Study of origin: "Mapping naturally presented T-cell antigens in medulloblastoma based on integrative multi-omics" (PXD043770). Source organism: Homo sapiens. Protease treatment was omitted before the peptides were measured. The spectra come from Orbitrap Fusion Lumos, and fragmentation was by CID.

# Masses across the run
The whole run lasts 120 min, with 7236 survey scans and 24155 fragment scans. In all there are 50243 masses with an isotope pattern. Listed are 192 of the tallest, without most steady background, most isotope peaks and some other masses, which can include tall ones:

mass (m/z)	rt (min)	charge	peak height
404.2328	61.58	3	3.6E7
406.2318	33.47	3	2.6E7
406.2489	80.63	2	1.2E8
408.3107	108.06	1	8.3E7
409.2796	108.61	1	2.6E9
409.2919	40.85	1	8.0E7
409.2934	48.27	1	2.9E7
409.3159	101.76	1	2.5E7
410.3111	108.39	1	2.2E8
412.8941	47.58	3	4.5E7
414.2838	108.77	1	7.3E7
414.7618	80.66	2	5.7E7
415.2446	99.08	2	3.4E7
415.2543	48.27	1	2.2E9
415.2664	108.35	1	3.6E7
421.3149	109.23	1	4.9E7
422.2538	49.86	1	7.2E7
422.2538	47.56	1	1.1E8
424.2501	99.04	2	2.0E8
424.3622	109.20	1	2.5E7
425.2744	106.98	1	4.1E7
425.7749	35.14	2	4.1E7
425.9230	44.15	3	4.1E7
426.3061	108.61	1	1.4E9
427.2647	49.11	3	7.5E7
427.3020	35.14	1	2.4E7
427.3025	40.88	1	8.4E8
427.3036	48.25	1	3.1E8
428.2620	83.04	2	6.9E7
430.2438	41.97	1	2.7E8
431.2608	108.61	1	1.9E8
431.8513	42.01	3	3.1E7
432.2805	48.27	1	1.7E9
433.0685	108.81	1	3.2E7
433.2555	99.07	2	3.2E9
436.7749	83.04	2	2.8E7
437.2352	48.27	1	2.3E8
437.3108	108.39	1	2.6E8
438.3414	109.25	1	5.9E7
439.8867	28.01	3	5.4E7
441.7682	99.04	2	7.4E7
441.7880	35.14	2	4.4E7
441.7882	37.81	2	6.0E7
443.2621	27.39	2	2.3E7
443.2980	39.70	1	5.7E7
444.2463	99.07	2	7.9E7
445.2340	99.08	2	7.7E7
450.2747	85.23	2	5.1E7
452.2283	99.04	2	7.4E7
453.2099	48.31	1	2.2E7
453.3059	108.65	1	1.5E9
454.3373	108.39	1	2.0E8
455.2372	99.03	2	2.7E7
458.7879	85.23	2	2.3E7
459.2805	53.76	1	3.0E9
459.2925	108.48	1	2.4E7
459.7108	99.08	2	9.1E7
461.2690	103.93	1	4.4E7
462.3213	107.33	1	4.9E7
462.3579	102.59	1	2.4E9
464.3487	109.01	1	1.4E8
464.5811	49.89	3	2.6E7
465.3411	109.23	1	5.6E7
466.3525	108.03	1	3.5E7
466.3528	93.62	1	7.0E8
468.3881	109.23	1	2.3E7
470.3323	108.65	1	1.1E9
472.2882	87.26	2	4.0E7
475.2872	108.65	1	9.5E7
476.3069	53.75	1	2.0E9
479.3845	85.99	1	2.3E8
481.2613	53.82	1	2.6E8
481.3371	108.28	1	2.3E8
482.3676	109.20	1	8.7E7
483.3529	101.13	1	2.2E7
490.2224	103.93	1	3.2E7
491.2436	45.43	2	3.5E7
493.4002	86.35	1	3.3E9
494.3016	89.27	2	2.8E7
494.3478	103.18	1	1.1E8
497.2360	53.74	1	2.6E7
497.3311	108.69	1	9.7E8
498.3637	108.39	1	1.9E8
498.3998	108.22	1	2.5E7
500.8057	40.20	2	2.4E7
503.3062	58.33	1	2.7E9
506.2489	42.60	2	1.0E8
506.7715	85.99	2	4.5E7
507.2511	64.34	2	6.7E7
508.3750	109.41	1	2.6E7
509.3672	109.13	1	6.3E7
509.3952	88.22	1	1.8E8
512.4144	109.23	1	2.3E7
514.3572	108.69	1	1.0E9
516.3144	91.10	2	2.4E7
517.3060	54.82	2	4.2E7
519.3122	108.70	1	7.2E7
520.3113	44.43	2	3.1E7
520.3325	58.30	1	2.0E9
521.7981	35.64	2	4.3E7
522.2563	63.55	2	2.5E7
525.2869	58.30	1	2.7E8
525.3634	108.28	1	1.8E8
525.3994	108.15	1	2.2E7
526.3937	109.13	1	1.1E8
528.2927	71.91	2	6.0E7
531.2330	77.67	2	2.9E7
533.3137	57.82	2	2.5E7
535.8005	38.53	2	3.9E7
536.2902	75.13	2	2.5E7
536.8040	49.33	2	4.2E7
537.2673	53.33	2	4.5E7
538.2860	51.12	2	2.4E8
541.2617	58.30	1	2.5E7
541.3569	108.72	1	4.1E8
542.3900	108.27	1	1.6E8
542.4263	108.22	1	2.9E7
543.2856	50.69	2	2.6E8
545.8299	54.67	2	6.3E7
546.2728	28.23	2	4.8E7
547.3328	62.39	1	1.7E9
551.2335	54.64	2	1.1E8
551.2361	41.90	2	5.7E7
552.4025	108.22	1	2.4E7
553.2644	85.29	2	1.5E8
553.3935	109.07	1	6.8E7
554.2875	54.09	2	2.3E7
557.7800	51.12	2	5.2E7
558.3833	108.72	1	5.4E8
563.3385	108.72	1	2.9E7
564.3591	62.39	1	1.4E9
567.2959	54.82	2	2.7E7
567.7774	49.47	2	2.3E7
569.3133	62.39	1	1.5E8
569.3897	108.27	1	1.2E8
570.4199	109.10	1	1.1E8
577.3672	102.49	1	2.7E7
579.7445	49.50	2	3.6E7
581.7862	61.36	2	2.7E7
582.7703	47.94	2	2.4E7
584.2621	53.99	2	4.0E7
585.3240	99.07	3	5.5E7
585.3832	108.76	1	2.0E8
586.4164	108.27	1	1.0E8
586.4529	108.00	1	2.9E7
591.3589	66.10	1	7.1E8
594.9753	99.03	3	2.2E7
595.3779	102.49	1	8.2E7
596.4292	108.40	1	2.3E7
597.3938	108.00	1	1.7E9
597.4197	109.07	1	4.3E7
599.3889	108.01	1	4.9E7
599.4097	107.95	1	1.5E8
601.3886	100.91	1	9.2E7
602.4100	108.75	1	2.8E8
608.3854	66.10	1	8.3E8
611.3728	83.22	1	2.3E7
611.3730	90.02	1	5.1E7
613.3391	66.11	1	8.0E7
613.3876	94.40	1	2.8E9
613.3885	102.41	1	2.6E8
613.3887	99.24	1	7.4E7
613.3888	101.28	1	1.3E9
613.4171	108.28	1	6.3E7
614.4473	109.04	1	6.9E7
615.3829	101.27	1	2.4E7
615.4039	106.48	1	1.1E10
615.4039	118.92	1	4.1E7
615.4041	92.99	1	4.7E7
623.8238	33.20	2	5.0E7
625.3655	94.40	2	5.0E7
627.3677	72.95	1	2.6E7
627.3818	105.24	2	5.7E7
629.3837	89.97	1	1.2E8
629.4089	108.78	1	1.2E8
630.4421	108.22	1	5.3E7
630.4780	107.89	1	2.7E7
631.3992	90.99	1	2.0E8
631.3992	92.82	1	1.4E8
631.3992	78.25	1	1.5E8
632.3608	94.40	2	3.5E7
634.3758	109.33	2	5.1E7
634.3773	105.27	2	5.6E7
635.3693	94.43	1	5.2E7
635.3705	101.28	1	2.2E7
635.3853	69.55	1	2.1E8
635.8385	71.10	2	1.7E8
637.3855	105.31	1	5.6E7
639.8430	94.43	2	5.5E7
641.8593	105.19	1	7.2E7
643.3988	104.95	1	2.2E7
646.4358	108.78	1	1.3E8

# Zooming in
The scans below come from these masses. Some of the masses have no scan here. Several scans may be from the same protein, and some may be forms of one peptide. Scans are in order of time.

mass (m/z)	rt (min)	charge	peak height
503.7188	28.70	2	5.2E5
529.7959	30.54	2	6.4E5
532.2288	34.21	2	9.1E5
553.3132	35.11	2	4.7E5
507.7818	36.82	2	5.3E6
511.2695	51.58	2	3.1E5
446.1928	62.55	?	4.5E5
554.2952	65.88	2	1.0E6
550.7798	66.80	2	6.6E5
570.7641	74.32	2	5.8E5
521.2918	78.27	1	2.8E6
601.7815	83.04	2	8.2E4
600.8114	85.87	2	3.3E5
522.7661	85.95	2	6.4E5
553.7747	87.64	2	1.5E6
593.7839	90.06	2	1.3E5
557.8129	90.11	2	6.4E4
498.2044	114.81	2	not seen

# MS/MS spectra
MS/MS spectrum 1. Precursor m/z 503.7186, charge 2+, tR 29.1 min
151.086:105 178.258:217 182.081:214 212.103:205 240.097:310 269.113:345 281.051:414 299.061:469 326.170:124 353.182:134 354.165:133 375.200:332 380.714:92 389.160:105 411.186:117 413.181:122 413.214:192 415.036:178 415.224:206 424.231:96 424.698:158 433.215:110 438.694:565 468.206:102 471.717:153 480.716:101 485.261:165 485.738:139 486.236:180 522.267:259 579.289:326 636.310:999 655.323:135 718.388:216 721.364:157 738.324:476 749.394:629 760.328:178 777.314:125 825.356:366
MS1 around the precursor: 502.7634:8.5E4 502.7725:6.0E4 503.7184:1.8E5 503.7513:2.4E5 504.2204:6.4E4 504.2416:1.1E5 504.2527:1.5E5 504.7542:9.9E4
Peaks accounted for:
* 182.081 = y1
* 269.113 = y2
* 760.328 = y6
* 738.324 = b6
* 825.356 = b7
* 413.181 = b7^2
* 471.717 = precursor-CH4SO^2
Potential peptides:
  VM[Oxidation]DRGYSY	fairly high, 90%
From: Proteasome subunit beta type-5 (PSMB5, P28074)
Looks chimeric with: QEIGGPRSY (2+, m/z 503.75): y4 522.267, y5 579.289, y6 636.310, y7 749.394

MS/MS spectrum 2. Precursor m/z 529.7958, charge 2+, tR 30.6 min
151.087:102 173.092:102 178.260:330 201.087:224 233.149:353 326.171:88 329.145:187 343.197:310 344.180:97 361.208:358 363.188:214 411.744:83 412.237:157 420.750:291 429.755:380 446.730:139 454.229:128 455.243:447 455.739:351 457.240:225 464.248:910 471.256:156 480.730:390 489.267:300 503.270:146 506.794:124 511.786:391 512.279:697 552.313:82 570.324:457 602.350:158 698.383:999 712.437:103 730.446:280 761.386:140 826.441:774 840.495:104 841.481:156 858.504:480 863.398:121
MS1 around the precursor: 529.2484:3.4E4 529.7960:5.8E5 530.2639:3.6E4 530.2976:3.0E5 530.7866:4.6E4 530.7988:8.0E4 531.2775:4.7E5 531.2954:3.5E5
Peaks accounted for:
* 233.149 = y2
* 361.208 = y3
* 489.267 = y4
* 602.350 = y5
* 730.446 = y6
* 858.504 = y7
* 429.755 = y7^2
* 201.087 = b2
* 329.145 = b3
* 457.240 = b4
* 570.324 = b5
* 698.383 = b6
* 826.441 = b7
* 464.248 = b8^2
* 343.197 = y3-H2O
* 344.180 = y3-NH3
* 471.256 = y4-H2O
* 712.437 = y6-H2O
* 840.495 = y7-H2O
* 841.481 = y7-NH3
* 420.750 = y7-H2O^2
* 552.313 = b5-H2O
* 455.243 = b8-H2O^2
* 455.739 = b8-NH3^2
* 173.092 = a2
Potential peptides:
  AEQKLQQTL	high, 99%
From: Liprin-alpha-1 (PPFIA1, Q13136)

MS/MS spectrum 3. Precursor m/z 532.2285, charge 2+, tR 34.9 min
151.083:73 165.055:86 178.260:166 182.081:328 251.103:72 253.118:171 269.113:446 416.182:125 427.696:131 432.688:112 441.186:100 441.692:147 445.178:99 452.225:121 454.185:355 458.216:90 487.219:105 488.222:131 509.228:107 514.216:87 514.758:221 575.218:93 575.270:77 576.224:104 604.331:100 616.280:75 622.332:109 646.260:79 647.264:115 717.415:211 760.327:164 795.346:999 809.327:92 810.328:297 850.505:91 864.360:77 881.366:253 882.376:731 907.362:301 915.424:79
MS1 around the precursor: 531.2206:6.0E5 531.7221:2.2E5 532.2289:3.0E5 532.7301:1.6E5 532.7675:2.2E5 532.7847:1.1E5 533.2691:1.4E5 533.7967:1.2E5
Against scan 1, this peptide measures about 57.02 Da heavier. Shared peaks include that scan's y1, y2 and y6. Shifted by that mass, divided by the ion's charge: that scan's b6 to 795.346 (b7 here), b7 to 882.376 (b8 here), b7^2 to 441.692 (b8^2 here).
Peaks accounted for:
* 182.081 = y1
* 269.113 = y2
* 760.327 = y6
* 907.362 = y7
* 454.185 = y7^2
* 795.346 = b7
* 882.376 = b8
* 441.692 = b8^2
* 251.103 = y2-H2O
* 445.178 = y7-H2O^2
* 864.360 = b8-H2O
* 432.688 = b8-H2O^2
Potential peptides:
  GVM[Oxidation]DRGYSY	high, 99%
From: Proteasome subunit beta type-5 (PSMB5, P28074)
Looks chimeric with: GM[Oxidation]NQQAYAY (2+, m/z 531.22): y2 253.118, y3 416.182, y4 487.219, b6 646.260, b7 809.327

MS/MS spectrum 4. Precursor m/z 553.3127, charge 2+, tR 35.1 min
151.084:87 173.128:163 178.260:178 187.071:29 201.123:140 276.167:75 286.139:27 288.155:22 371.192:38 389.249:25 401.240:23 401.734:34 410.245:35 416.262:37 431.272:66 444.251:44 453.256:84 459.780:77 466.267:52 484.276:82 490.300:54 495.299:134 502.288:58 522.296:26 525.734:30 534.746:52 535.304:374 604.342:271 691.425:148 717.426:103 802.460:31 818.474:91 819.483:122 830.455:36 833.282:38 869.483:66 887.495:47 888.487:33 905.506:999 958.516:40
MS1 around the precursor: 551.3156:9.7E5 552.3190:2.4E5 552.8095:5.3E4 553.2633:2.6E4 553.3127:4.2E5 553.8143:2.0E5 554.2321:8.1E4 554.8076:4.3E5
Peaks accounted for:
* 276.167 = y2
* 389.249 = y3
* 490.300 = y4
* 604.342 = y5
* 717.426 = y6
* 818.474 = y7
* 905.506 = y8
* 453.256 = y8^2
* 201.123 = b2
* 288.155 = b3
* 502.288 = b5
* 830.455 = b8
* 887.495 = y8-H2O
* 888.487 = y8-NH3
* 444.251 = y8-H2O^2
* 371.192 = b4-H2O
* 484.276 = b5-H2O
* 173.128 = a2
* 401.240 = int. VSTI
Potential peptides:
  TVSTINTITR	high, 99%
From: Probable ribonuclease ZC3H12C (ZC3H12C, Q9C0D7)

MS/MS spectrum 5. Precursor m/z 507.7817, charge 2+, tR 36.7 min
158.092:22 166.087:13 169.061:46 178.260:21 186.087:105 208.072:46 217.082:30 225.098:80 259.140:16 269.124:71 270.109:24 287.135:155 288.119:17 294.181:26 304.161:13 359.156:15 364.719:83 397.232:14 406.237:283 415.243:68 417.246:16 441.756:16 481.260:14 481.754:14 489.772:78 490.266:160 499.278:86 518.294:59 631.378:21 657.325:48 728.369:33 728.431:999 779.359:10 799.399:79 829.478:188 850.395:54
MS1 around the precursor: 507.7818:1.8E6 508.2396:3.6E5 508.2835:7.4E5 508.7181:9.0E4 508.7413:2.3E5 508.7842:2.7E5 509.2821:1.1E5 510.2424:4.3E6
Peaks accounted for:
* 304.161 = y2
* 417.246 = y3
* 518.294 = y4
* 631.378 = y5
* 728.431 = y6
* 364.719 = y6^2
* 829.478 = y7
* 415.243 = y7^2
* 186.087 = b2
* 287.135 = b3
* 406.237 = y7-H2O^2
* 441.756 = y8-H2O^2
* 169.061 = b2-NH3
* 269.124 = b3-H2O
* 270.109 = b3-NH3
* 158.092 = a2
* 259.140 = a3
Potential peptides:
  NATPLTIER	high, 99%
From: Zinc finger MIZ domain-containing protein 1 (ZMIZ1, Q9ULJ6) (or a close relative)
Looks chimeric with: SEAAYKEAF (2+, m/z 508.24): y1 166.087, b2 217.082, b3 288.119, b4 359.156, y5 657.325, b7 779.359, y7 799.399, b8 850.395

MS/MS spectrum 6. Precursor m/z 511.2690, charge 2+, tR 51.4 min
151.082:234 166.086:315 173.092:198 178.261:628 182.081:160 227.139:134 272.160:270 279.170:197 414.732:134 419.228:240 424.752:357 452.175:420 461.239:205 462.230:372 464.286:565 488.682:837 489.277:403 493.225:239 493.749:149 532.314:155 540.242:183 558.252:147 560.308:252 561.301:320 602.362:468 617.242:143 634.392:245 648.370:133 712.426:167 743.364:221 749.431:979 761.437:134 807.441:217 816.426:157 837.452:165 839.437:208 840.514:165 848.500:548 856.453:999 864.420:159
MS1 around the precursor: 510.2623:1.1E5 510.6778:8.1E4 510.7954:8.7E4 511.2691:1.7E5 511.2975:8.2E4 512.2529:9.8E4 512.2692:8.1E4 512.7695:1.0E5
Peaks accounted for:
* 166.086 = y1
* 279.170 = y2
* 464.286 = y4
* 634.392 = y6
* 558.252 = b6
* 743.364 = b8
* 856.453 = b9
* 540.242 = b6-H2O
Potential peptides:
  GENSGIGKLF	fairly high, 90%
From: Mis18-binding protein 1 (MIS18BP1, Q6P0N0)
Looks chimeric with: TAVFINISR (2+, m/z 510.80): b2 173.092, b3 272.160, b4 419.228, y4 489.277, b5 532.314, y5 602.362, y6 749.431, y7 848.500

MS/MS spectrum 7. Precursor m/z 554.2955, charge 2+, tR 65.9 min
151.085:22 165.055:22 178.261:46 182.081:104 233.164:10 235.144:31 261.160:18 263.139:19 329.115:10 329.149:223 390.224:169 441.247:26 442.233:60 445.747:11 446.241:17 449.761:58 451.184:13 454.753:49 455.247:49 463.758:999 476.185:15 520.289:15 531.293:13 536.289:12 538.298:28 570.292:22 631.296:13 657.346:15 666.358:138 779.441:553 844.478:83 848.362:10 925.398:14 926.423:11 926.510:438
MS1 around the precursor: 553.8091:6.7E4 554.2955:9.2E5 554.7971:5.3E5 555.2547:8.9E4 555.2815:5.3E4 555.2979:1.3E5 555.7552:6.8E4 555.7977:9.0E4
Peaks accounted for:
* 182.081 = y1
* 329.149 = y2
* 442.233 = y3
* 570.292 = y4
* 538.298 = b5
* 666.358 = b6
* 779.441 = b7
* 390.224 = b7^2
* 926.510 = b8
* 463.758 = b8^2
* 520.289 = b5-H2O
* 454.753 = b8-H2O^2
* 455.247 = b8-NH3^2
* 233.164 = int. LF-CO
* 261.160 = int. LF
Potential peptides:
  HLSSLQLFY	high, 99%
From: Sodium channel modifier 1 (SCNM1, Q9BWG6)

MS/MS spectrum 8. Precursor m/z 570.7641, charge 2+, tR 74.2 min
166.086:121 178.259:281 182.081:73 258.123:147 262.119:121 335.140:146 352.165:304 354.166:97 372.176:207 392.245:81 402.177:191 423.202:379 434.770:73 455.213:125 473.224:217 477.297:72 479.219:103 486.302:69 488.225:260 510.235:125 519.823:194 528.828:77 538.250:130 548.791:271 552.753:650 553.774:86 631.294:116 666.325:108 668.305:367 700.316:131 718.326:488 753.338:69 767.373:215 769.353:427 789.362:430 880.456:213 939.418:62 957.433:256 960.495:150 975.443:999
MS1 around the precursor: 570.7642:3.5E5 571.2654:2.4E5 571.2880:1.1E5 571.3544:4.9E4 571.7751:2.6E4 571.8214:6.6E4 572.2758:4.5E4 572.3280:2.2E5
Peaks accounted for:
* 166.086 = y1
* 352.165 = y2
* 423.202 = y3
* 510.235 = y4
* 668.305 = y6
* 769.353 = y7
* 372.176 = b3
* 473.224 = b4
* 631.294 = b6
* 718.326 = b7
* 789.362 = b8
* 975.443 = b9
* 354.166 = b3-H2O
* 455.213 = b4-H2O
* 700.316 = b7-H2O
* 957.433 = b9-H2O
* 258.123 = int. AW
* 402.177 = int. GSAW
Potential peptides:
  EEITTGSAWF	high, 99%
From: Astrocytic phosphoprotein PEA-15 (PEA15, Q15121)

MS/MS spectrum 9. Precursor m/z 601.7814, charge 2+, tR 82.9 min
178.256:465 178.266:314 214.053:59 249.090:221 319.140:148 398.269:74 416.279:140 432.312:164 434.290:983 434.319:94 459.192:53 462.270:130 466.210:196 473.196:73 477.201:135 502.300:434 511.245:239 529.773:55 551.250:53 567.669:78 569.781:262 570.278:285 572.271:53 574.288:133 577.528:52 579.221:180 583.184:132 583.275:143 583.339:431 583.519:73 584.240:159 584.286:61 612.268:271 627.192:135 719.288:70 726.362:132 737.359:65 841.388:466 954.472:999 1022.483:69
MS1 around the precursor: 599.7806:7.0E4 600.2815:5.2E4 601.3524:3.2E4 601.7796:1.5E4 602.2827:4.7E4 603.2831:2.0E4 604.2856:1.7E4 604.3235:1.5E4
Peaks accounted for:
* 319.140 = y2
* 466.210 = y3
* 726.362 = y5
* 841.388 = y6
* 954.472 = y7
* 249.090 = b2
* 477.201 = b4
* 737.359 = b6
* 511.245 = b8^2
* 459.192 = b4-H2O
* 572.271 = b5-H2O
* 569.781 = precursor-CH4SO^2
* 570.278 = precursor-CH4SO^2 M+1
Potential peptides:
  TM[Oxidation]LDLFFHY	high, 99%
From: Serine/threonine-protein phosphatase 6 regulatory subunit 1 (PPP6R1, Q9UPN7)

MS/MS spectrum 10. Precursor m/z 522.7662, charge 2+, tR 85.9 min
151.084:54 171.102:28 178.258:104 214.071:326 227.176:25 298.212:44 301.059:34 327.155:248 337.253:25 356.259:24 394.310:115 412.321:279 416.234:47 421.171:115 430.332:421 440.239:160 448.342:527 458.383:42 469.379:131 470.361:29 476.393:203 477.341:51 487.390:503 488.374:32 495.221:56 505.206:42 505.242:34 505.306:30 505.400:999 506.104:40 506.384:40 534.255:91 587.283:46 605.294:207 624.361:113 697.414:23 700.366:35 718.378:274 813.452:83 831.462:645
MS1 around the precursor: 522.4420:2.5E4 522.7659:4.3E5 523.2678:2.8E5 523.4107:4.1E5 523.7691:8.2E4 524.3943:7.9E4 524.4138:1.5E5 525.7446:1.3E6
Peaks accounted for:
* 440.239 = y3
* 587.283 = y4
* 700.366 = y5
* 813.452 = y6
* 605.294 = b6
Potential peptides:
  SSGLLM[Oxidation]HQR	low, 55%
From: Zinc finger protein 229 (ZNF229, Q9UJW7), if the peptide is right

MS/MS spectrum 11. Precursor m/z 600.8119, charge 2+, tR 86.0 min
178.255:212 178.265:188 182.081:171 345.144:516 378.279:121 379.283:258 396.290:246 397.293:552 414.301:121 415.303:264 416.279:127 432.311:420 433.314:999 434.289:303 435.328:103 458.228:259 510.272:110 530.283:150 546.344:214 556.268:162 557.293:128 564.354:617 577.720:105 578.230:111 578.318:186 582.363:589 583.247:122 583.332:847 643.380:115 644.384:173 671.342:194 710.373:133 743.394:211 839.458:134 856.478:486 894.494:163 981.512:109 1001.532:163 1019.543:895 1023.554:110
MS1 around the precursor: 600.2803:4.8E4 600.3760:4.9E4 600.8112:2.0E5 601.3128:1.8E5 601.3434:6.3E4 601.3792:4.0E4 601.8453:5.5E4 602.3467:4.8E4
Peaks accounted for:
* 182.081 = y1
* 345.144 = y2
* 458.228 = y3
* 557.293 = y4
* 671.342 = y5
* 530.283 = b5
* 743.394 = b7
* 856.478 = b8
* 1019.543 = b9
* 839.458 = b8-NH3
* 1001.532 = b9-H2O
Potential peptides:
  SLSLENVLYY	high, 99%
From: Sortilin-related receptor (SORL1, Q92673)

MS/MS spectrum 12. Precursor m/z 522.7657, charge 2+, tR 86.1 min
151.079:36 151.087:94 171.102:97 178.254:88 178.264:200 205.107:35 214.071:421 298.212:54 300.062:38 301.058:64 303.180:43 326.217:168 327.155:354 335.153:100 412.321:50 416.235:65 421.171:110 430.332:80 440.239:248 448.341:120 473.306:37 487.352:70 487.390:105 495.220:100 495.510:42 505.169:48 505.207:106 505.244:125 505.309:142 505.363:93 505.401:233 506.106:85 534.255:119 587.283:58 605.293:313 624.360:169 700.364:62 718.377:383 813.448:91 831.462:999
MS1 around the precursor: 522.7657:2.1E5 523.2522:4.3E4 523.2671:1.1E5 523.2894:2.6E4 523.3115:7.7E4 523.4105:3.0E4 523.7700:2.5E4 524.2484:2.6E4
Peaks accounted for:
* 303.180 = y2
* 440.239 = y3
* 587.283 = y4
* 700.364 = y5
* 813.448 = y6
* 605.293 = b6
Potential peptides:
  SSGLLM[Oxidation]HQR	fairly high, 85%
From: Zinc finger protein 229 (ZNF229, Q9UJW7)

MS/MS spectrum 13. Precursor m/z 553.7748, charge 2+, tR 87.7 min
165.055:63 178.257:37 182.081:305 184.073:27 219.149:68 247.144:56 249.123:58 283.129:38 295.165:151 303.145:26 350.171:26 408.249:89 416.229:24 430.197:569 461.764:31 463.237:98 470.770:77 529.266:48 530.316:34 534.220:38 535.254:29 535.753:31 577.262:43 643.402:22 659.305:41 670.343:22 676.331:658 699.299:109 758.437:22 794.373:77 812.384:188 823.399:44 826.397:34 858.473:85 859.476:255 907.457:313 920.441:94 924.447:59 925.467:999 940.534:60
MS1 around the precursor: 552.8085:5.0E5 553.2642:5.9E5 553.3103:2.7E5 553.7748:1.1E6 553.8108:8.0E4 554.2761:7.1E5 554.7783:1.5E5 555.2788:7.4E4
Peaks accounted for:
* 182.081 = y1
* 295.165 = y2
* 408.249 = y3
* 670.343 = y5
* 920.441 = y7
* 350.171 = b3
* 699.299 = b6
* 812.384 = b7
* 925.467 = b8
* 534.220 = b5-H2O
* 794.373 = b7-H2O
* 907.457 = b8-H2O
Potential peptides:
  SVYSDFLLY	high, 99%
From: Cathepsin B (CTSB, P07858)
Looks chimeric with: NFSDLVFTY (2+, m/z 553.26): y2 283.129, y3 430.197, y4 529.266, b5 577.262, b6 676.331, b7 823.399, b8 924.447

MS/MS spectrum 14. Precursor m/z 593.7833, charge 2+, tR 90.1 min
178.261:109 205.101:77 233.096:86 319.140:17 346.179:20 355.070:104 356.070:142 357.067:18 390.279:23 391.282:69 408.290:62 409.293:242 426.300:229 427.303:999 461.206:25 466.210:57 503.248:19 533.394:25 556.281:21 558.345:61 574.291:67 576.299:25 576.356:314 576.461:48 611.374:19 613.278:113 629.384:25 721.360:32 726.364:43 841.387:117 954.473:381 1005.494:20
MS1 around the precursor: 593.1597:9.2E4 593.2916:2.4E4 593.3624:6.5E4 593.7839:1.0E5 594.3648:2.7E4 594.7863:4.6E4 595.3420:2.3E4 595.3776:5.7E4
Relative to scan 9, the neutral mass is about 16.00 Da lighter. The peaks in common include that scan's y2, y3, y5, y6 and y7. Shifted by that mass, divided by the ion's charge: that scan's b2 to 233.096, b4 to 461.206, b6 to 721.360, b8^2 to 503.248.
Peaks accounted for:
* 319.140 = y2
* 466.210 = y3
* 613.278 = y4
* 726.364 = y5
* 841.387 = y6
* 954.473 = y7
* 233.096 = b2
* 346.179 = b3
* 461.206 = b4
* 574.291 = b5
* 721.360 = b6
* 1005.494 = b8
* 503.248 = b8^2
* 556.281 = b5-H2O
* 205.101 = a2
Potential peptides:
  TMLDLFFHY	high, 99%
From: Serine/threonine-protein phosphatase 6 regulatory subunit 1 (PPP6R1, Q9UPN7)

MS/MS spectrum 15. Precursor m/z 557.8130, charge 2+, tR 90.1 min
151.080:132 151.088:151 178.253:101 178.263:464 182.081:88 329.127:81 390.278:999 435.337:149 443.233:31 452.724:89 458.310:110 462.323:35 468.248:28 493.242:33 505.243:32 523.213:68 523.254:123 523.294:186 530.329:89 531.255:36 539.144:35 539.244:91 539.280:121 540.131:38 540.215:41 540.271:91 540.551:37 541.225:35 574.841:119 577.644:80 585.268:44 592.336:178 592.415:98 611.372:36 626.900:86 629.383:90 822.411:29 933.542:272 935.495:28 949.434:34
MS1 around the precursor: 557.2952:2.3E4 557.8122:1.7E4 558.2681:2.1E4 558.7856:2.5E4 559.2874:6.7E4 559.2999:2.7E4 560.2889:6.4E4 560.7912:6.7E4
Peaks accounted for:
* 182.081 = y1
* 592.336 = y5
* 523.294 = b4
* 933.542 = b8
Potential peptides:
  VFIYPSLIY	medium, 80%
From: Neutral amino acid transporter 9 (SLC38A9, Q8NBW4), if the peptide is right

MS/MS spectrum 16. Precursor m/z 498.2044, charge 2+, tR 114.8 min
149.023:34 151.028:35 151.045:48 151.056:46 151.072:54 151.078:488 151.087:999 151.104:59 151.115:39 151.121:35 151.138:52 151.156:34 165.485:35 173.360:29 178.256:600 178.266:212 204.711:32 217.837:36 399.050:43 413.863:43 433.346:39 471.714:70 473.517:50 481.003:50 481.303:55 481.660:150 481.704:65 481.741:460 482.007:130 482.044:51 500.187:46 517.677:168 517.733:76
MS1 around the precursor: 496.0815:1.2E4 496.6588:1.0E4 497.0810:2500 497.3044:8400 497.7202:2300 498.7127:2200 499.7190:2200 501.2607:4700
Peaks accounted for: no ion series assigned
Potential peptides: unknown

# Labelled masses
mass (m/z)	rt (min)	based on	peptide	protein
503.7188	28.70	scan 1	VM[Oxidation]DRGYSY	PSMB5
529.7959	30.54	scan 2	AEQKLQQTL	PPFIA1
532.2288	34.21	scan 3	GVM[Oxidation]DRGYSY	PSMB5
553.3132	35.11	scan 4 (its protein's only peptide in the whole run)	TVSTINTITR	ZC3H12C (rests on one peptide)
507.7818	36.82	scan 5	NATPLTIER	ZMIZ1 (or a close relative)
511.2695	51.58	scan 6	GENSGIGKLF	MIS18BP1
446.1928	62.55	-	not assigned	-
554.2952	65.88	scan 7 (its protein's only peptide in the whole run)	HLSSLQLFY	SCNM1 (rests on one peptide)
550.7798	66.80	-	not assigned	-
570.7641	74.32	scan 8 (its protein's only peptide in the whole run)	EEITTGSAWF	PEA15 (rests on one peptide)
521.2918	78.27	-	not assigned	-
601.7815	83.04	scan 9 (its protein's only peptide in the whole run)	TM[Oxidation]LDLFFHY	PPP6R1 (rests on one peptide)
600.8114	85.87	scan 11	SLSLENVLYY	SORL1
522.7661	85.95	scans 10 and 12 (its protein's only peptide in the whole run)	SSGLLM[Oxidation]HQR	ZNF229 (rests on one peptide)
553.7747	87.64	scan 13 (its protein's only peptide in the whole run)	SVYSDFLLY	CTSB (rests on one peptide)
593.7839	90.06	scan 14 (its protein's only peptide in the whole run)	TMLDLFFHY	PPP6R1 (rests on one peptide)
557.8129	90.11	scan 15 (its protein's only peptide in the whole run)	VFIYPSLIY (uncertain)	SLC38A9, if the peptide is right (rests on one peptide)
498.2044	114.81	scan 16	not assigned	-

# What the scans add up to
- Scans 1 and 3: 2 peptides of Proteasome subunit beta type-5 (PSMB5, P28074). These scans cover residues 196-204 of its 263 residues.